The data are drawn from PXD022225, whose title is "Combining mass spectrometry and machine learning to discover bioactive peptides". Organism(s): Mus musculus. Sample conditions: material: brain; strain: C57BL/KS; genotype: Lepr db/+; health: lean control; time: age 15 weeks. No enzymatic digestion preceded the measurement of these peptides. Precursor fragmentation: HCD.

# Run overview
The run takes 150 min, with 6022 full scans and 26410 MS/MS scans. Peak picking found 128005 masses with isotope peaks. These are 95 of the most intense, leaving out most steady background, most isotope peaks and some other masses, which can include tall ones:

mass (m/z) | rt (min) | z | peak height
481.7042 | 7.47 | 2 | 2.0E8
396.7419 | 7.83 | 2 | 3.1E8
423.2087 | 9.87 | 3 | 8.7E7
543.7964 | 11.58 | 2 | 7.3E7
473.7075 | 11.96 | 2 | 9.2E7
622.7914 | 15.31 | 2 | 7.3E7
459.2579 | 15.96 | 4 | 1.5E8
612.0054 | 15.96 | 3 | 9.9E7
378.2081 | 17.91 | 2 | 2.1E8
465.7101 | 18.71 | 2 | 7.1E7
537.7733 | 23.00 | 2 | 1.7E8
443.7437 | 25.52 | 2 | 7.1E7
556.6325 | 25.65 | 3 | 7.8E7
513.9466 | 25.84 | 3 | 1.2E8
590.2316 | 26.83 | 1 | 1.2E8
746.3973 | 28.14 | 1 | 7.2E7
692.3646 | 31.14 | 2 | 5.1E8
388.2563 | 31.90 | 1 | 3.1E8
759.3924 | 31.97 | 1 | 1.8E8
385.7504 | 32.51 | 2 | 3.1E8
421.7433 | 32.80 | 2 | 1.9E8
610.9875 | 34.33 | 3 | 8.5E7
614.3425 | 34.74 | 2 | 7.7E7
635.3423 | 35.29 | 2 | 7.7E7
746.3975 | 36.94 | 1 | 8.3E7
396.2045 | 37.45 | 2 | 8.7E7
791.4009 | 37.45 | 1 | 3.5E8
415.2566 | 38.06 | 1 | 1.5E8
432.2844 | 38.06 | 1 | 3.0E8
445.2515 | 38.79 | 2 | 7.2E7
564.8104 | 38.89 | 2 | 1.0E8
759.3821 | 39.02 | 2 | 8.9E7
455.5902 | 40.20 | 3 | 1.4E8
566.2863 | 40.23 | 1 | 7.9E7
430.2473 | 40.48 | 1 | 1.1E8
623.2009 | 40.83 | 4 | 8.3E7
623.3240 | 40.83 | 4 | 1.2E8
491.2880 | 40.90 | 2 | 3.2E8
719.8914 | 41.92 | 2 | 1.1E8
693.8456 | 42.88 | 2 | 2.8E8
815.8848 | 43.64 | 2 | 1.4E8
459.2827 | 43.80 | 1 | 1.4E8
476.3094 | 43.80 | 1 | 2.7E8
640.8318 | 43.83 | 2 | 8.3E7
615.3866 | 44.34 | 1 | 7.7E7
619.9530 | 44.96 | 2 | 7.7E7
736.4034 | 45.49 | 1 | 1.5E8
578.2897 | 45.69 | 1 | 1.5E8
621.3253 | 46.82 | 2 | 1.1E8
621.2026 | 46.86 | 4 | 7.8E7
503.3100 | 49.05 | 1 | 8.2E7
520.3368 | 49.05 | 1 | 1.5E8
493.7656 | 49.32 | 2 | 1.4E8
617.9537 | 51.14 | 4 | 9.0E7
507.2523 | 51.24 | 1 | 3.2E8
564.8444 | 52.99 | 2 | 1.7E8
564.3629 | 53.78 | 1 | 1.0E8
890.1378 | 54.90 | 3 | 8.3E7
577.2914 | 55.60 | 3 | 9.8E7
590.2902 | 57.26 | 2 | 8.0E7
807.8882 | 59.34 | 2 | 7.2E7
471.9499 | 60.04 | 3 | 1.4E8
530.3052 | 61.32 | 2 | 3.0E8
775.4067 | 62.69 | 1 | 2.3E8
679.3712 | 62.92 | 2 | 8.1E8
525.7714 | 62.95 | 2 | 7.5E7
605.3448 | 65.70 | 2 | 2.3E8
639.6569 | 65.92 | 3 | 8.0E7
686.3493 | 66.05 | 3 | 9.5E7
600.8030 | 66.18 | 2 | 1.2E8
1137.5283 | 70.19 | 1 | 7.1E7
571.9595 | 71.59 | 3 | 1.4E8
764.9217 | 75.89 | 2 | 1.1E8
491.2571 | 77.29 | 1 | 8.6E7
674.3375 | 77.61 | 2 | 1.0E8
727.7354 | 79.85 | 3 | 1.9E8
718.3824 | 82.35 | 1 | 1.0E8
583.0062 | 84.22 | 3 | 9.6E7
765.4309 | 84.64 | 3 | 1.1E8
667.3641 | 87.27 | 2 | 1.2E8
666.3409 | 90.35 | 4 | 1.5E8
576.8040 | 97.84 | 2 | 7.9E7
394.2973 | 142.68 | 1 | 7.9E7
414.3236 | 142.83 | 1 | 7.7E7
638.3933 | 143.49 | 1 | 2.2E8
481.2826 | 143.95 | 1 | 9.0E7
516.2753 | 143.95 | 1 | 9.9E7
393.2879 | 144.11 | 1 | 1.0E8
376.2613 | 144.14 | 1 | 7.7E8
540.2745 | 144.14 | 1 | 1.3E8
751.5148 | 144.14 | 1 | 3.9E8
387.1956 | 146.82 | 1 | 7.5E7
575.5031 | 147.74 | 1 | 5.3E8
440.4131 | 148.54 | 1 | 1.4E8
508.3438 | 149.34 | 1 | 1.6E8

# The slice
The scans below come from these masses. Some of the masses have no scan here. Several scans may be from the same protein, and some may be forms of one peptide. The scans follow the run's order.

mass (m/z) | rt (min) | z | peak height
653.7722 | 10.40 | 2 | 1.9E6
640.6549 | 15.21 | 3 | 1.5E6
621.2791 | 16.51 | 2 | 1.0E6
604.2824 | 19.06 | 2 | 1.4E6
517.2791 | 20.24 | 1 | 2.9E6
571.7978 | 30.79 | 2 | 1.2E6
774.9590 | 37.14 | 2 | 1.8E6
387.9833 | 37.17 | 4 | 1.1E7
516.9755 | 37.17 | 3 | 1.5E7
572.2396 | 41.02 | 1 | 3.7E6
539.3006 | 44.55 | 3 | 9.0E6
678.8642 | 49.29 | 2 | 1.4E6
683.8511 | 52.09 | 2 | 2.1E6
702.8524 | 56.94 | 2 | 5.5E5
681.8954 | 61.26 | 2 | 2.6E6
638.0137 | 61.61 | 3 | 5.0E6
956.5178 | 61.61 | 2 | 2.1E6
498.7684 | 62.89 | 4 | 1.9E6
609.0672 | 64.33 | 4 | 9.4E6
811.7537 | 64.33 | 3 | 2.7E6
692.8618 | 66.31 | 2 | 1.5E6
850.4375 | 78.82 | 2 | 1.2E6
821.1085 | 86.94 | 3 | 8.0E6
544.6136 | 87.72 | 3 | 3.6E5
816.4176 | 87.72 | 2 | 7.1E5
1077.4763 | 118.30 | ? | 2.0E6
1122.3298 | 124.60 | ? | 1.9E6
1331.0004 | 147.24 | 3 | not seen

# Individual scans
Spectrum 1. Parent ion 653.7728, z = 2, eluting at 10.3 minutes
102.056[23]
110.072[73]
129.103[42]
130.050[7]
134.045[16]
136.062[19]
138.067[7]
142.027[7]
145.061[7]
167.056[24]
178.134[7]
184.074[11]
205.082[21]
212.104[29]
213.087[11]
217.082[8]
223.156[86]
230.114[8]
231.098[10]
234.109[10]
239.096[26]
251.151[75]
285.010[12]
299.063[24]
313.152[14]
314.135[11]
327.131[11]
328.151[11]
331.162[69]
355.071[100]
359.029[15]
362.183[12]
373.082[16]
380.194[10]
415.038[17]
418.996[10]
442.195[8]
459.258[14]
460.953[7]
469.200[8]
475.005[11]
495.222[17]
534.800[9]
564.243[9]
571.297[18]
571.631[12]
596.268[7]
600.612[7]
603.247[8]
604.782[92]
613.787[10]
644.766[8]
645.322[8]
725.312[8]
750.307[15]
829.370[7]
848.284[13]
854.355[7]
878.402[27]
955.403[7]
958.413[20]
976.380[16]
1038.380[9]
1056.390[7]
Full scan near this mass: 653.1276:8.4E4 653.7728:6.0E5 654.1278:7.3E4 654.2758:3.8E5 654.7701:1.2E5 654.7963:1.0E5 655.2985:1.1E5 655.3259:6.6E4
Proposed sequence: ESKDPADETEAD [70%]
From: Stathmin (Stmn1, P54227), if the peptide is right
Fragment assignments:
- 134.045: y1
- 205.082: y2
- 217.082: b2
- 328.151: b3-17
- 442.195: b4-18
- 725.312: b7-18
- 854.355: b8-18
- 955.403: b9-18
- 102.056: a1
- 644.766: prec-18(2+)

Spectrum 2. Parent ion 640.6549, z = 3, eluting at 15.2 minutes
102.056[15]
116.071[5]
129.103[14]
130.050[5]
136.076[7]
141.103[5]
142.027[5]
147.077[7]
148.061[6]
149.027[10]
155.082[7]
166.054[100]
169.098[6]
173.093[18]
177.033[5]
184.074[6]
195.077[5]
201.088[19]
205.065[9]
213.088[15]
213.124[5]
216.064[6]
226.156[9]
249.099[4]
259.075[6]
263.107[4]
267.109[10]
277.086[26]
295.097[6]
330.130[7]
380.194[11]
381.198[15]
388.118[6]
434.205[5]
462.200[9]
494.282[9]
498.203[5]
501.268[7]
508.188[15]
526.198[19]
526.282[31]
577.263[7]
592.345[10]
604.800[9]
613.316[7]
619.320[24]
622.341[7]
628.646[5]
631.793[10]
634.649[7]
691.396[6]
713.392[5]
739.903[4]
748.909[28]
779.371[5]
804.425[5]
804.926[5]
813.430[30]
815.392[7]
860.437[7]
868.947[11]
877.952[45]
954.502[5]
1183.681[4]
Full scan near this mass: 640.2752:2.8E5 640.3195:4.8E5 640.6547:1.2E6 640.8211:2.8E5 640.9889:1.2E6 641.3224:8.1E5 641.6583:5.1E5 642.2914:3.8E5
Proposed sequence: AEEVKRLKTQPTDEEM[Oxidation] [99%]
From: Acyl-CoA-binding protein (Dbi, P31786)
Fragment assignments:
- 166.054: y1
- 295.097: y2
- 860.437: y14(2+)
- 201.088: b2
- 330.130: b3
- 713.392: b6
- 1183.681: b10
- 592.345: b10(2+)
- 691.396: b12(2+)
- 748.909: b13(2+)
- 813.430: b14(2+)
- 877.952: b15(2+)
- 277.086: y2-18
- 739.903: b13-18(2+)
- 804.425: b14-18(2+)
- 868.947: b15-18(2+)
- 173.093: a2
- 619.320: prec-64(3+)
- 634.649: prec-18(3+)
- 102.056: Imm-E
- 804.926: b14-18(2+) iso1

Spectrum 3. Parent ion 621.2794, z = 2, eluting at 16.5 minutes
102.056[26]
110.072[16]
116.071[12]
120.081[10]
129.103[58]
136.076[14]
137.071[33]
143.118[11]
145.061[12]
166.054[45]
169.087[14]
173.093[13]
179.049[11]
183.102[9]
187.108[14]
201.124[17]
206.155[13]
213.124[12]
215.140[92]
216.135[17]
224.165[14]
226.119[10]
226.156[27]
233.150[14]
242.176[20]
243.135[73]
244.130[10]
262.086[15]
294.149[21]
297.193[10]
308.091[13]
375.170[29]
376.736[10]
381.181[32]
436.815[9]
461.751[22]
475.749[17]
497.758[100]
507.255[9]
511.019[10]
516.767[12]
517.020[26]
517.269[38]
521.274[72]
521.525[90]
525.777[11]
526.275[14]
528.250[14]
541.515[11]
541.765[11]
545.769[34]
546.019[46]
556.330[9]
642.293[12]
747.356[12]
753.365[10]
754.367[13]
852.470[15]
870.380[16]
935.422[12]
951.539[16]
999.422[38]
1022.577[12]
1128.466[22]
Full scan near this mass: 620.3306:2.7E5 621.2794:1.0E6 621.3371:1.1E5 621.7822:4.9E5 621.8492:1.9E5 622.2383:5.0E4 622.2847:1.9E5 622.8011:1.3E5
Proposed sequence: IEENNNFSKM[Oxidation] [99%]
From: Stathmin (Stmn1, P54227) (or a close relative)
Fragment assignments:
- 166.054: y1
- 294.149: y2
- 381.181: y3
- 528.250: y4
- 642.293: y5
- 870.380: y7
- 999.422: y8
- 1128.466: y9
- 243.135: b2
- 935.422: y8-64
- 215.140: a2
- 102.056: Imm-E
- 120.081: Imm-F

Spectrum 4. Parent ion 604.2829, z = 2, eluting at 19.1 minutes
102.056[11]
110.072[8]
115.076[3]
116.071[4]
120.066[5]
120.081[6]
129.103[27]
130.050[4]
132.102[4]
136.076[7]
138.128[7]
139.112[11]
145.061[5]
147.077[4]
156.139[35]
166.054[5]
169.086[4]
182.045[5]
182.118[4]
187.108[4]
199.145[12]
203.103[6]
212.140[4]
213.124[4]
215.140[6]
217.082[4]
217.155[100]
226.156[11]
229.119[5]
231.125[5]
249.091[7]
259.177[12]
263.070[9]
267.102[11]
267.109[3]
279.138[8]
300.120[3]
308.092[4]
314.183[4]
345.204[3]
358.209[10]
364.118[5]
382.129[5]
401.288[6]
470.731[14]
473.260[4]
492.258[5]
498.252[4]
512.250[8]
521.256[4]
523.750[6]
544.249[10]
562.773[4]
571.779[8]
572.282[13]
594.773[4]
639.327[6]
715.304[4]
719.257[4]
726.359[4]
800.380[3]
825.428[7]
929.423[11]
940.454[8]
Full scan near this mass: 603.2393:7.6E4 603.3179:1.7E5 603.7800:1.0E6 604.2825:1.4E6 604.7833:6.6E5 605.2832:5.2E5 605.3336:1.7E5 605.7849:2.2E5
Proposed sequence: KTQPTDEEM[Oxidation]L [90%]
From: Acyl-CoA-binding protein (Dbi, P31786)
Fragment assignments:
- 132.102: y1
- 279.138: y2
- 358.209: b3
- 800.380: b7
- 929.423: b8
- 215.140: y2-64
- 212.140: b2-18
- 213.124: b2-17
- 572.282: prec-64(2+)
- 102.056: Imm-E

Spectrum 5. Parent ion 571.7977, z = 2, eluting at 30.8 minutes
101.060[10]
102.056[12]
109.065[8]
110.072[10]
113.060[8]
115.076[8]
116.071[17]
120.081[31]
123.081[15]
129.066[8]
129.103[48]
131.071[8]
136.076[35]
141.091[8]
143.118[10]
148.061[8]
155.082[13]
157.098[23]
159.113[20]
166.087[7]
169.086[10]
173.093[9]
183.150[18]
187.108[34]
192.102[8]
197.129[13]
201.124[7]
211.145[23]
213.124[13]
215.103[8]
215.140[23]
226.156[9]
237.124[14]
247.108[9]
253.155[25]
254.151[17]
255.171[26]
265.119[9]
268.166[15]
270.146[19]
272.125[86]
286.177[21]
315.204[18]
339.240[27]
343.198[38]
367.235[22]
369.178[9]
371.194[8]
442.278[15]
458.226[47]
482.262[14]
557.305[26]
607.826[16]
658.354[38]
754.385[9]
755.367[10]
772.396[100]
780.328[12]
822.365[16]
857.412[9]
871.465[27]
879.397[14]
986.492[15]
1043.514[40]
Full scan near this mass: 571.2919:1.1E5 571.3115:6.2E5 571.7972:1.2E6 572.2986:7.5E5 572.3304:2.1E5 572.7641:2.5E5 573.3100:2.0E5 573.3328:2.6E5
Proposed sequence: VGDVNTDRPGL [99%]
From: Acyl-CoA-binding protein (Dbi, P31786)
Fragment assignments:
- 286.177: y3
- 442.278: y4
- 557.305: y5
- 658.354: y6
- 772.396: y7
- 871.465: y8
- 986.492: y9
- 1043.514: y10
- 157.098: b2
- 272.125: b3
- 371.194: b4
- 857.412: b8
- 268.166: y3-18
- 754.385: y7-18
- 755.367: y7-17
- 129.103: a2
- 343.198: a4

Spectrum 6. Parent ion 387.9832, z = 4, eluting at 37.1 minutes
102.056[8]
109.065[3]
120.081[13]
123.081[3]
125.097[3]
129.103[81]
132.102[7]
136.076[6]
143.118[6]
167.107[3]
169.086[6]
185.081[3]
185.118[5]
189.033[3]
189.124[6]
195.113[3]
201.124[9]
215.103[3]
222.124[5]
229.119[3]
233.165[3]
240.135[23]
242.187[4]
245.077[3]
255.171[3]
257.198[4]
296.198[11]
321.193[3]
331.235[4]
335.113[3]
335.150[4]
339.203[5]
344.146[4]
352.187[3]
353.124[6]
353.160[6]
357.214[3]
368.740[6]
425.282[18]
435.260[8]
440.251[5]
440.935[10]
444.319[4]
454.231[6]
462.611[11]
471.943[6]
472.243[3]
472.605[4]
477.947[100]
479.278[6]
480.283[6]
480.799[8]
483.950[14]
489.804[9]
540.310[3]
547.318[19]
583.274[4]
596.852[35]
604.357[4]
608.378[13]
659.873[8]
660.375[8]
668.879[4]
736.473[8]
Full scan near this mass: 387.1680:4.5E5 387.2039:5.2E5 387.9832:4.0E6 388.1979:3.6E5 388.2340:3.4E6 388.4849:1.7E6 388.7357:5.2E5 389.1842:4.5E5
Proposed sequence: VEKVDELKKKYGI [99%]
From: Acyl-CoA-binding protein (Dbi, P31786)
Fragment assignments:
- 132.102: y1
- 189.124: y2
- 352.187: y3
- 480.283: y4
- 608.378: y5
- 736.473: y6
- 368.740: y6(2+)
- 425.282: y7(2+)
- 489.804: y8(2+)
- 547.318: y9(2+)
- 596.852: y10(2+)
- 440.935: y11(3+)
- 483.950: y12(3+)
- 229.119: b2
- 357.214: b3
- 480.799: y8-18(2+)
- 339.203: b3-18
- 201.124: a2
- 344.146: internal VDE
- 472.243: internal EKVD
- 102.056: Imm-E
- 136.076: Imm-Y

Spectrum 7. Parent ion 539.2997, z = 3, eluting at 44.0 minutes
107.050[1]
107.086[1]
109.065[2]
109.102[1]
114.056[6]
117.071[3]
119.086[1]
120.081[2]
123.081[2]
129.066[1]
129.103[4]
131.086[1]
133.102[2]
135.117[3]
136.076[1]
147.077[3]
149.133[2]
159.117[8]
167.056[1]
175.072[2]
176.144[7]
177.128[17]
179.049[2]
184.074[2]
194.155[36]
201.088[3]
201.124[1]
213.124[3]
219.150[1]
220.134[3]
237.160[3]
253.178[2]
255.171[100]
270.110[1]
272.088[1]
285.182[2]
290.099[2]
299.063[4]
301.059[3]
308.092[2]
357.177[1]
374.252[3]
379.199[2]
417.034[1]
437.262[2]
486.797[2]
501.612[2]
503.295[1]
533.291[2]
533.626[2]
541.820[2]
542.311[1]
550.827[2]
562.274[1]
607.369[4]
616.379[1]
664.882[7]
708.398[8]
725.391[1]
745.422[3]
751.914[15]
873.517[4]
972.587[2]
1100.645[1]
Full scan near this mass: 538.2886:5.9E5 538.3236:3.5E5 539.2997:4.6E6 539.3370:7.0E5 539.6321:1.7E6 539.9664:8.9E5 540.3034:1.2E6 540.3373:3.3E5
Proposed sequence: [Acetyl]-ASSDIQVKELEKRA [99%]
From: Stathmin (Stmn1, P54227)
Fragment assignments:
- 374.252: y3
- 503.295: y4
- 616.379: y5
- 745.422: y6
- 873.517: y7
- 437.262: y7(2+)
- 972.587: y8
- 486.797: y8(2+)
- 1100.645: y9
- 550.827: y9(2+)
- 607.369: y10(2+)
- 664.882: y11(2+)
- 708.398: y12(2+)
- 751.914: y13(2+)
- 501.612: y13(3+)
- 114.056: b1
- 201.088: b2
- 541.820: y9-18(2+)
- 542.311: y9-17(2+)
- 270.110: b3-18
- 533.291: prec-18(3+)
- 272.088: internal SSD-18
- 290.099: internal SSD
- 357.177: internal DIQ
- 533.626: prec-18(3+) iso1

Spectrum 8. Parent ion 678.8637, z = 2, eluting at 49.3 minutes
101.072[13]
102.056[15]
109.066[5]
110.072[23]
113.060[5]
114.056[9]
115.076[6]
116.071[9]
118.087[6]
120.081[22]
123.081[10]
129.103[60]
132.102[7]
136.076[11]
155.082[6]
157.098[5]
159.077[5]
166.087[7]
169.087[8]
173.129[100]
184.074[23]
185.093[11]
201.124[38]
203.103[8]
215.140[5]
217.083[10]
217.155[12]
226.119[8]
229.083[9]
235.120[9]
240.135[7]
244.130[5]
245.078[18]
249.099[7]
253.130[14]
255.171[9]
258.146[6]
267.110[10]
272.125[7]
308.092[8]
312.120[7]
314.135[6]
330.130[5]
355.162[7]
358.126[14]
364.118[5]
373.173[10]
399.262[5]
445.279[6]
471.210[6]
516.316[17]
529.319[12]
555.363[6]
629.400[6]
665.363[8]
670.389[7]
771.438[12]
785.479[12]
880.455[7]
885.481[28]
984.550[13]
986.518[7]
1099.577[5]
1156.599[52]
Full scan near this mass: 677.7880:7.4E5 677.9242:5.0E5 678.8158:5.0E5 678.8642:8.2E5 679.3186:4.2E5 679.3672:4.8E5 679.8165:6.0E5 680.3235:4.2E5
Proposed sequence: TVGDVNTDRPGLL [99%]
From: Acyl-CoA-binding protein (Dbi, P31786)
Fragment assignments:
- 132.102: y1
- 399.262: y4
- 555.363: y5
- 670.389: y6
- 771.438: y7
- 885.481: y8
- 984.550: y9
- 1099.577: y10
- 1156.599: y11
- 201.124: b2
- 258.146: b3
- 373.173: b4
- 240.135: b3-18
- 355.162: b4-18
- 173.129: a2
- 272.125: internal VGD

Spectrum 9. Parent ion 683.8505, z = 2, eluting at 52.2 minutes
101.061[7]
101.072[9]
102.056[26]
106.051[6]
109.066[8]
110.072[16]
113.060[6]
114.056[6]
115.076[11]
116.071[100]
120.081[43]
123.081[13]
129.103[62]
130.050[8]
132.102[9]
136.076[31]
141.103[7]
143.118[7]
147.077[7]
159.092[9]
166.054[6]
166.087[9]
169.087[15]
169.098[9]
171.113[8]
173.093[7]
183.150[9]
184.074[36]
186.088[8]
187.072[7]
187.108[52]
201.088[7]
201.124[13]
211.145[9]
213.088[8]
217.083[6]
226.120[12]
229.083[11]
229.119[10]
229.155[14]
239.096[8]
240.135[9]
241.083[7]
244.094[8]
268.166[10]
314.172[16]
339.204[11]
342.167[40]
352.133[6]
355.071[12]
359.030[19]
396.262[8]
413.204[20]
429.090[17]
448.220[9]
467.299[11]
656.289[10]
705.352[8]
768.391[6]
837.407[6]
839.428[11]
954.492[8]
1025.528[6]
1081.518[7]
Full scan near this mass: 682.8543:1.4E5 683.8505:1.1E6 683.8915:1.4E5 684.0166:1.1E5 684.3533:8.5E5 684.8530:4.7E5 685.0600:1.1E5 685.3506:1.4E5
Proposed sequence: [Acetyl]-ADLANEEKPAVAP [99%]
From: Ran-binding protein 3 (Ranbp3, Q9CT10)
Fragment assignments:
- 116.071: y1
- 187.108: y2
- 954.492: y9
- 1025.528: y10
- 114.056: b1
- 229.083: b2
- 342.167: b3
- 413.204: b4
- 656.289: b6
- 1081.518: b10
- 169.098: y2-18
- 268.166: y3-18
- 339.204: y4-18
- 201.088: a2
- 314.172: a3
- 396.262: internal KPAV
- 102.056: Imm-E

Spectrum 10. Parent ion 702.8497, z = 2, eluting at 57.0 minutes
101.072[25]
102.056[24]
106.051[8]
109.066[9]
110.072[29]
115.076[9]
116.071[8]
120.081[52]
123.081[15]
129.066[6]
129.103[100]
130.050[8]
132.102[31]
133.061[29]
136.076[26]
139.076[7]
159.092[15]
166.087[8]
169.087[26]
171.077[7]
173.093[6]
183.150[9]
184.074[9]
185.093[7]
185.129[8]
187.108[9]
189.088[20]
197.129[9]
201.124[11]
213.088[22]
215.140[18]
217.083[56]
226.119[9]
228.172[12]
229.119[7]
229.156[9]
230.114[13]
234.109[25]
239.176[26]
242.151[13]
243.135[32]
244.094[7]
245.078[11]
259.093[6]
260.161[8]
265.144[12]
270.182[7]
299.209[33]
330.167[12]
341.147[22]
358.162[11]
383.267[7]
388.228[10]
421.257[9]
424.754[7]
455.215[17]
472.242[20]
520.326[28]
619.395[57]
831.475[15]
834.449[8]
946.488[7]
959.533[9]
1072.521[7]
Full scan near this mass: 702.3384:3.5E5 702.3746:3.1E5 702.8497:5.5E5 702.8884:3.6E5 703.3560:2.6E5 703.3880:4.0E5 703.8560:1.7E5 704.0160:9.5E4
Proposed sequence: SELEEELKNVTN [90%]
From: Tropomyosin alpha-3 chain (Tpm3, P21107)
Fragment assignments:
- 133.061: y1
- 234.109: y2
- 946.488: y8
- 217.083: b2
- 330.167: b3
- 1072.521: b9
- 189.088: a2
- 102.056: Imm-E

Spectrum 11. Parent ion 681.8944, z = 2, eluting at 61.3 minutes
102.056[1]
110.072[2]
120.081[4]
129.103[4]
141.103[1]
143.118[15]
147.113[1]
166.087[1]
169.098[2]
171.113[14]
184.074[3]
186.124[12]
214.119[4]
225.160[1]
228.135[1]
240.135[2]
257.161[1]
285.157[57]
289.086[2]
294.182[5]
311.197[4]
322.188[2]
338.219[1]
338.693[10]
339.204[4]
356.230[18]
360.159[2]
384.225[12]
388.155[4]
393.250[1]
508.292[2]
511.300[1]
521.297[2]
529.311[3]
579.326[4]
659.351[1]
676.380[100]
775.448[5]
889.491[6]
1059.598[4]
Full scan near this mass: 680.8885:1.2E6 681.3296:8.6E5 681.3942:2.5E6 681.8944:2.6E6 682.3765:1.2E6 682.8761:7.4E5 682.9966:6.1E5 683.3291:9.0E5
Proposed sequence: unknown

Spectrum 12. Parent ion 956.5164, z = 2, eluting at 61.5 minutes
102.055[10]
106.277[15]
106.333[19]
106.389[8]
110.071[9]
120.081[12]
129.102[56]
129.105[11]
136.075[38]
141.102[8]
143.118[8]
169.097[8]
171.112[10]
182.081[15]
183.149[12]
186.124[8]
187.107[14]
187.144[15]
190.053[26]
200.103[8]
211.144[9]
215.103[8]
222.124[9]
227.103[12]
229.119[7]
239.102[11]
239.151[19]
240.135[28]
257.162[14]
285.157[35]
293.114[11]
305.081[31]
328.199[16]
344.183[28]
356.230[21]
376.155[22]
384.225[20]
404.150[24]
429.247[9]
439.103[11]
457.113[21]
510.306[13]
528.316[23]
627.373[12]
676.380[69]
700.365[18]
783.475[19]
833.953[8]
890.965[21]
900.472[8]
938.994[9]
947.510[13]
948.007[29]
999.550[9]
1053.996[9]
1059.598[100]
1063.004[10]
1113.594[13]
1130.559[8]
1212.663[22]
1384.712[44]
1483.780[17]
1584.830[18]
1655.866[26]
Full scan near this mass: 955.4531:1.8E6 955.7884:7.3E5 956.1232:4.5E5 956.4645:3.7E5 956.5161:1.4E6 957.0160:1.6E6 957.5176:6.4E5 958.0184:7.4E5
Proposed sequence: KQATVGDVNTDRPGLLDL [99%]
From: Acyl-CoA-binding protein (Dbi, P31786)
Fragment assignments:
- 627.373: y6
- 783.475: y7
- 999.550: y9
- 1113.594: y10
- 1212.663: y11
- 1384.712: y13
- 1483.780: y14
- 1584.830: y15
- 1655.866: y16
- 257.162: b2
- 328.199: b3
- 429.247: b4
- 528.316: b5
- 700.365: b7
- 890.965: b17(2+)
- 229.119: y2-18
- 239.151: b2-18
- 240.135: b2-17
- 510.306: b5-18
- 947.510: prec-18(2+)
- 948.007: prec-17(2+)

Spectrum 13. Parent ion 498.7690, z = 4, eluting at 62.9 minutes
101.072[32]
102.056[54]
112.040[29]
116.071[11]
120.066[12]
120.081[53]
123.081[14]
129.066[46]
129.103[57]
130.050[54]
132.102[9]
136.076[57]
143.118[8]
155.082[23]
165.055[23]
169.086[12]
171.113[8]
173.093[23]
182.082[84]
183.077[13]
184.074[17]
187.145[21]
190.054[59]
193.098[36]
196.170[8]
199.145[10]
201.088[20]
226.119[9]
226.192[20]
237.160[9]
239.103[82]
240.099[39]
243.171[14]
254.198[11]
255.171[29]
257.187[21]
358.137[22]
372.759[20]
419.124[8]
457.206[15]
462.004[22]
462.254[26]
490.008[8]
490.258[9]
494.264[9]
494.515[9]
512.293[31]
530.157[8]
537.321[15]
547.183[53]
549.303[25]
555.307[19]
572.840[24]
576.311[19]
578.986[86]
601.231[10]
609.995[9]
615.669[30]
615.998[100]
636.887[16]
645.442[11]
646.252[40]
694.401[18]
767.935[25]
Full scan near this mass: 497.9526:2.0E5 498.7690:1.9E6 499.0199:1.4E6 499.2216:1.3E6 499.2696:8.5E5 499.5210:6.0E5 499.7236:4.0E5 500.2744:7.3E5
Proposed sequence: [Acetyl]-SQAEFDKAAEEVKRLKT [99%]
From: Acyl-CoA-binding protein (Dbi, P31786)
Fragment assignments:
- 120.066: y1
- 645.442: y5
- 372.759: y6(2+)
- 537.321: y9(2+)
- 572.840: y10(2+)
- 636.887: y11(2+)
- 694.401: y12(2+)
- 767.935: y13(2+)
- 512.293: y13(3+)
- 555.307: y14(3+)
- 578.986: y15(3+)
- 130.050: b1
- 116.071: y2-17(2+)
- 240.099: b2-18
- 102.056: a1
- 494.264: prec-18(4+)
- 494.515: prec-17(4+)
- 101.072: Imm-Q
- 120.081: Imm-F

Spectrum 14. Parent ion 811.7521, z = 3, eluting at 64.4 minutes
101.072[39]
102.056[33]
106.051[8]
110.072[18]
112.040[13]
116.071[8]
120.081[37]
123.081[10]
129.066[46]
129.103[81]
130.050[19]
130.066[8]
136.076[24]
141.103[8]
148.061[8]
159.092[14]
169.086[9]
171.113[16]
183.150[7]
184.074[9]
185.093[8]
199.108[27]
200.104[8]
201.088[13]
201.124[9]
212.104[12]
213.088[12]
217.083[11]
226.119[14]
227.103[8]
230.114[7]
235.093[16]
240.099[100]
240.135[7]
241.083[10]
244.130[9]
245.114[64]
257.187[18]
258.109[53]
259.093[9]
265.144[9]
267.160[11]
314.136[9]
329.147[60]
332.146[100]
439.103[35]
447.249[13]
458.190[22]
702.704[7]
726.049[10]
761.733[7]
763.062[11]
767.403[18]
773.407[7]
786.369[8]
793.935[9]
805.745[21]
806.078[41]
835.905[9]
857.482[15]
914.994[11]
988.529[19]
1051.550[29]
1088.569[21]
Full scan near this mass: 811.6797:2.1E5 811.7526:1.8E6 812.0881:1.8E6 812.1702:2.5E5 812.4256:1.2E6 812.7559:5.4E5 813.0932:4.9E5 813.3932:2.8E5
Against scan 13, the neutral mass is about 441.19 Da heavier. The peaks in common include scan 13's b1. Shifted by that mass, divided by the ion's charge: that scan's y11(2+) to 857.482 (y15(2+) here), y12(2+) to 914.994 (y16(2+) here), y13(2+) to 988.529 (y17(2+) here), y15(3+) to 726.049 (y19(3+) here).
Proposed sequence: [Acetyl]-SQAEFDKAAEEVKRLKTQPTD [90%]
From: Acyl-CoA-binding protein (Dbi, P31786)
Fragment assignments:
- 235.093: y2
- 332.146: y3
- 857.482: y15(2+)
- 914.994: y16(2+)
- 988.529: y17(2+)
- 1088.569: y19(2+)
- 726.049: y19(3+)
- 130.050: b1
- 258.109: b2
- 329.147: b3
- 458.190: b4
- 1051.550: b18(2+)
- 217.083: y2-18
- 314.136: y3-18
- 240.099: b2-18
- 241.083: b2-17
- 102.056: a1
- 230.114: a2
- 805.745: prec-18(3+)
- 806.078: prec-17(3+)
- 171.113: internal PT-28
- 199.108: internal PT
- 200.104: internal QA
- 201.088: internal AE
- 226.119: internal QP
- 244.130: internal DK
- 259.093: internal EE
- 101.072: Imm-Q
- 120.081: Imm-F

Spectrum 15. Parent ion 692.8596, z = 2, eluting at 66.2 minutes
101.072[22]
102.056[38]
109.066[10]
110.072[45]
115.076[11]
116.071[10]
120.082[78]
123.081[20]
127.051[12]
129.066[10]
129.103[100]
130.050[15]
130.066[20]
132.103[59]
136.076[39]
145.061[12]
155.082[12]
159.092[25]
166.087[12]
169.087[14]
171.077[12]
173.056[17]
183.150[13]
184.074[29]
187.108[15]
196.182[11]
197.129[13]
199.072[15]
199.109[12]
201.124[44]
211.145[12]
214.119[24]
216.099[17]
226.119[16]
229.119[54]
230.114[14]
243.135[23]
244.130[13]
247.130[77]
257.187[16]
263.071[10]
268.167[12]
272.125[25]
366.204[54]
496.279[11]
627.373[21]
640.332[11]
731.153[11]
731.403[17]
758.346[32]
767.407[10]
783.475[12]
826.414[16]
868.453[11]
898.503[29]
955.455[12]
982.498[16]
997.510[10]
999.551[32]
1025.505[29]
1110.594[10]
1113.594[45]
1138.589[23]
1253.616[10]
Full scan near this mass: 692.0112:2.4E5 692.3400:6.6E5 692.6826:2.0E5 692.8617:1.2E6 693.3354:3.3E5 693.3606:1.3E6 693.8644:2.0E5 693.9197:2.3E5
Against scan 12, the neutral mass is about 527.31 Da lighter. The peaks in common include that scan's y6, y7, y9 and y10. Moved by the same mass: scan 12's b7 to 173.056 (b2 here).
Proposed sequence: GDVNTDRPGLLDL [99%]
From: Acyl-CoA-binding protein (Dbi, P31786)
Fragment assignments:
- 132.103: y1
- 247.130: y2
- 627.373: y6
- 783.475: y7
- 898.503: y8
- 999.551: y9
- 1113.594: y10
- 173.056: b2
- 272.125: b3
- 758.346: b7
- 1025.505: b10
- 1138.589: b11
- 1253.616: b12
- 229.119: y2-18
- 145.061: a2
- 244.130: a3
- 997.510: a10
- 1110.594: a11
- 268.167: internal PGL
- 496.279: internal PGLLD

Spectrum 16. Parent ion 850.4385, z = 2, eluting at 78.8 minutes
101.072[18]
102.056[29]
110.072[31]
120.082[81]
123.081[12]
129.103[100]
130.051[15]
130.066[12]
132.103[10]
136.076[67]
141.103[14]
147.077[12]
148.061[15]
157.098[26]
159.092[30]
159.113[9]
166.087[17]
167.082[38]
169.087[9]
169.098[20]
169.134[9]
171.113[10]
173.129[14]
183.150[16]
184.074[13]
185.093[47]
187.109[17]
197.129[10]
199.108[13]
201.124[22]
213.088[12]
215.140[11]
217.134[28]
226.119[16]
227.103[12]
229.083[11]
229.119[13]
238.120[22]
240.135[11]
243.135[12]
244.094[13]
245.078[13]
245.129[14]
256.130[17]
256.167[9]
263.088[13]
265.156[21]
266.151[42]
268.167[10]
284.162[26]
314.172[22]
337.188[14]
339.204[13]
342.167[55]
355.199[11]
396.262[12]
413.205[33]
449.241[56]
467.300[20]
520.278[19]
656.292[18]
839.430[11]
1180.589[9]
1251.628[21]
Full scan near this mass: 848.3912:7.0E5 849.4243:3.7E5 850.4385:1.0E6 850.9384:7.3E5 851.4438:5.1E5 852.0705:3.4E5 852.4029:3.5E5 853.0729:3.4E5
Against scan 9, the neutral mass is about 333.18 Da heavier. Recurring here: scan 9's b2, b3, b4 and b6. Moved by the same mass: scan 9's y1 to 449.241 (y4 here), y2 to 520.278 (y5 here).
Proposed sequence: [Acetyl]-ADLANEEKPAVAPSVF [99%]
From: Ran-binding protein 3 (Ranbp3, Q9CT10)
Fragment assignments:
- 166.087: y1
- 265.156: y2
- 449.241: y4
- 520.278: y5
- 229.083: b2
- 342.167: b3
- 413.205: b4
- 656.292: b6
- 1180.589: b11
- 1251.628: b12
- 314.172: a3
- 238.120: internal APS-18
- 256.130: internal APS
- 266.151: internal PSV-18
- 268.167: internal PAV
- 284.162: internal PSV
- 337.188: internal EKP-18
- 339.204: internal PAVA
- 355.199: internal EKP
- 396.262: internal KPAV
- 102.056: Imm-E
- 120.082: Imm-F

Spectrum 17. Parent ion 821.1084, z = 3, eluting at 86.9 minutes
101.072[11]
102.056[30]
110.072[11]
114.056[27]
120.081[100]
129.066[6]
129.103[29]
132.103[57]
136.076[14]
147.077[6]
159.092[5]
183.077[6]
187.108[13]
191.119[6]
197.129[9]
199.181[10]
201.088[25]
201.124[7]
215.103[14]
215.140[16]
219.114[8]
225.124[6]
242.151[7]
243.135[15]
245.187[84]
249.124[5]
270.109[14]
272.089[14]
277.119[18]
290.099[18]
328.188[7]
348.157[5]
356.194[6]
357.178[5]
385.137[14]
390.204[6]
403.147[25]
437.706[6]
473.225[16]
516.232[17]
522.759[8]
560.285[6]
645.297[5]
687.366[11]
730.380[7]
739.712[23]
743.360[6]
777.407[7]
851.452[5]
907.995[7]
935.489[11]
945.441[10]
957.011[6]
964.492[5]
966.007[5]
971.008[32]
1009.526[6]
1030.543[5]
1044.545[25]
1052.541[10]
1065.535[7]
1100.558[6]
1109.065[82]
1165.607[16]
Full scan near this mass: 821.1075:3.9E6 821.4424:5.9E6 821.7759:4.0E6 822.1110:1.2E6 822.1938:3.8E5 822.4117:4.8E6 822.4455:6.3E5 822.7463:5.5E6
Proposed sequence: [Acetyl]-ASSDIQVKELEKRASGQAFELI [99%]
From: Stathmin (Stmn1, P54227)
Fragment assignments:
- 132.103: y1
- 245.187: y2
- 935.489: y9
- 114.056: b1
- 201.088: b2
- 403.147: b4
- 516.232: b5
- 743.360: b7
- 971.008: b18(2+)
- 1044.545: b19(2+)
- 1109.065: b20(2+)
- 1165.607: b21(2+)
- 183.077: b2-18
- 270.109: b3-18
- 385.137: b4-18
- 1100.558: b20-17(2+)
- 191.119: internal AF-28
- 215.140: internal EL-28
- 219.114: internal AF
- 225.124: internal EL-18
- 242.151: internal IQ
- 243.135: internal EL
- 249.124: internal FE-28
- 272.089: internal SSD-18
- 277.119: internal FE
- 290.099: internal SSD
- 348.157: internal AFE
- 357.178: internal DIQ
- 390.204: internal FEL
- 101.072: Imm-Q
- 102.056: Imm-E
- 120.081: Imm-F

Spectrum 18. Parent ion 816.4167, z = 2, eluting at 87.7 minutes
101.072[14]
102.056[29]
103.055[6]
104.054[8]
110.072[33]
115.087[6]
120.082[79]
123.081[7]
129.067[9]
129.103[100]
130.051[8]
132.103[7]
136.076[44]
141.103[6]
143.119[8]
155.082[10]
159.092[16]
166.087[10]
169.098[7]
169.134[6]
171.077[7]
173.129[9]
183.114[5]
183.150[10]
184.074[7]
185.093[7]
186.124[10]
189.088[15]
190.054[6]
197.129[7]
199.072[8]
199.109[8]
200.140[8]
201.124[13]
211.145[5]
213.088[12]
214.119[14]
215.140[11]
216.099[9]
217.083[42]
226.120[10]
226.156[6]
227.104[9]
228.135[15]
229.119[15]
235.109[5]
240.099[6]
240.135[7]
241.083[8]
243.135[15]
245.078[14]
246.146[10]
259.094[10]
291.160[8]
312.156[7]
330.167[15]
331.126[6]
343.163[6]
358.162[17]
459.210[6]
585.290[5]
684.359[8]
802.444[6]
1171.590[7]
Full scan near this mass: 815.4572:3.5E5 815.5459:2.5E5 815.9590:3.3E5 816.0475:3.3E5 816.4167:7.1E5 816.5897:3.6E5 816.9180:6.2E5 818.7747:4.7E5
Proposed sequence: SELEEELKNVTNNL [99%]
From: Tropomyosin alpha-3 chain (Tpm3, P21107)
Fragment assignments:
- 132.103: y1
- 246.146: y2
- 802.444: y7
- 217.083: b2
- 330.167: b3
- 459.210: b4
- 1171.590: b10
- 228.135: y2-18
- 229.119: y2-17
- 343.163: y3-17
- 199.072: b2-18
- 312.156: b3-18
- 189.088: a2
- 102.056: Imm-E

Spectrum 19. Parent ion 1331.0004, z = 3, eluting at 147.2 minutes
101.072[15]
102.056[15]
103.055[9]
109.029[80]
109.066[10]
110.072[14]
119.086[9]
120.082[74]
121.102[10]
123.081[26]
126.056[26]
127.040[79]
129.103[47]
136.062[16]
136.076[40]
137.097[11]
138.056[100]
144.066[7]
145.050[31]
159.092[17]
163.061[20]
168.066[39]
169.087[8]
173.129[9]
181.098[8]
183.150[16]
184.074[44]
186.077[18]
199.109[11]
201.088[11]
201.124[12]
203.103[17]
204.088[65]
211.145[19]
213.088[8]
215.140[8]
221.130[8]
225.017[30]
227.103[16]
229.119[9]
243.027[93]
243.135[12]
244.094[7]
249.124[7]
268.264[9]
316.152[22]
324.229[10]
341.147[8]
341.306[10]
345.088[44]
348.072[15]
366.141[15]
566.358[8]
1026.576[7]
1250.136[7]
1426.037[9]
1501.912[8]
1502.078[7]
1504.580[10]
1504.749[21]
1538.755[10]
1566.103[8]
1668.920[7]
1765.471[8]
Proposed sequence: unidentified

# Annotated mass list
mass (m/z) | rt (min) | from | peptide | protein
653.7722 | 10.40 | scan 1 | ESKDPADETEAD (uncertain) | Stmn1, if the peptide is right
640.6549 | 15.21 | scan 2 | AEEVKRLKTQPTDEEM[Oxidation] | Dbi
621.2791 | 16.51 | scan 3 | IEENNNFSKM[Oxidation] | Stmn1 (or a close relative)
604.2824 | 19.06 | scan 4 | KTQPTDEEM[Oxidation]L | Dbi
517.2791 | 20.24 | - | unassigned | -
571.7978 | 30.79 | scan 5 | VGDVNTDRPGL | Dbi
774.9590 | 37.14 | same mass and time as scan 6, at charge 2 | VEKVDELKKKYGI | Dbi
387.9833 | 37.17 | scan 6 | VEKVDELKKKYGI | Dbi
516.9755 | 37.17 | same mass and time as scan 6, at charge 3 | VEKVDELKKKYGI | Dbi
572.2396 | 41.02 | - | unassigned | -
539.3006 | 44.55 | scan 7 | [Acetyl]-ASSDIQVKELEKRA | Stmn1
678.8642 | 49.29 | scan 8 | TVGDVNTDRPGLL | Dbi
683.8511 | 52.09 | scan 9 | [Acetyl]-ADLANEEKPAVAP | Ranbp3
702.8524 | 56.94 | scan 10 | SELEEELKNVTN | Tpm3
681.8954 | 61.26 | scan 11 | unassigned | -
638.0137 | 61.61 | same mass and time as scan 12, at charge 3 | KQATVGDVNTDRPGLLDL | Dbi
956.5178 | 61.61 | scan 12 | KQATVGDVNTDRPGLLDL | Dbi
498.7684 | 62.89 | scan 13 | [Acetyl]-SQAEFDKAAEEVKRLKT | Dbi
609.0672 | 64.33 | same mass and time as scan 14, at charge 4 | [Acetyl]-SQAEFDKAAEEVKRLKTQPTD | Dbi
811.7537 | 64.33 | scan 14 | [Acetyl]-SQAEFDKAAEEVKRLKTQPTD | Dbi
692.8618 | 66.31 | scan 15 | GDVNTDRPGLLDL | Dbi
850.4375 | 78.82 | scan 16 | [Acetyl]-ADLANEEKPAVAPSVF | Ranbp3
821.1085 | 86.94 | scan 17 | [Acetyl]-ASSDIQVKELEKRASGQAFELI | Stmn1
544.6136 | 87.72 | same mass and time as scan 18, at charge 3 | SELEEELKNVTNNL | Tpm3
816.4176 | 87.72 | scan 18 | SELEEELKNVTNNL | Tpm3
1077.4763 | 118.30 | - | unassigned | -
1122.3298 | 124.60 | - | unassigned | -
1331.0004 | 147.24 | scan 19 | unassigned | -

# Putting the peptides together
- Scans 2, 4, 5, 6, 8, 12, 13, 14 and 15: 9 peptides of Acyl-CoA-binding protein (Dbi, P31786). These scans cover residues 2-26, 33-50 and 75-87 of its 87 residues.
- Scans 3, 7 and 17: 3 peptides of Stathmin (Stmn1, P54227). These scans cover residues 2-23 and 87-96 of its 149 residues. 1 of the peptides could also come from a close relative. Scan 1 may belong here too.
- Scans 9 and 16: 2 peptides of Ran-binding protein 3 (Ranbp3, Q9CT10). These scans cover residues 2-17 of its 491 residues.
- Scans 10 and 18: 2 peptides of Tropomyosin alpha-3 chain (Tpm3, P21107). These scans cover residues 192-205 of its 285 residues.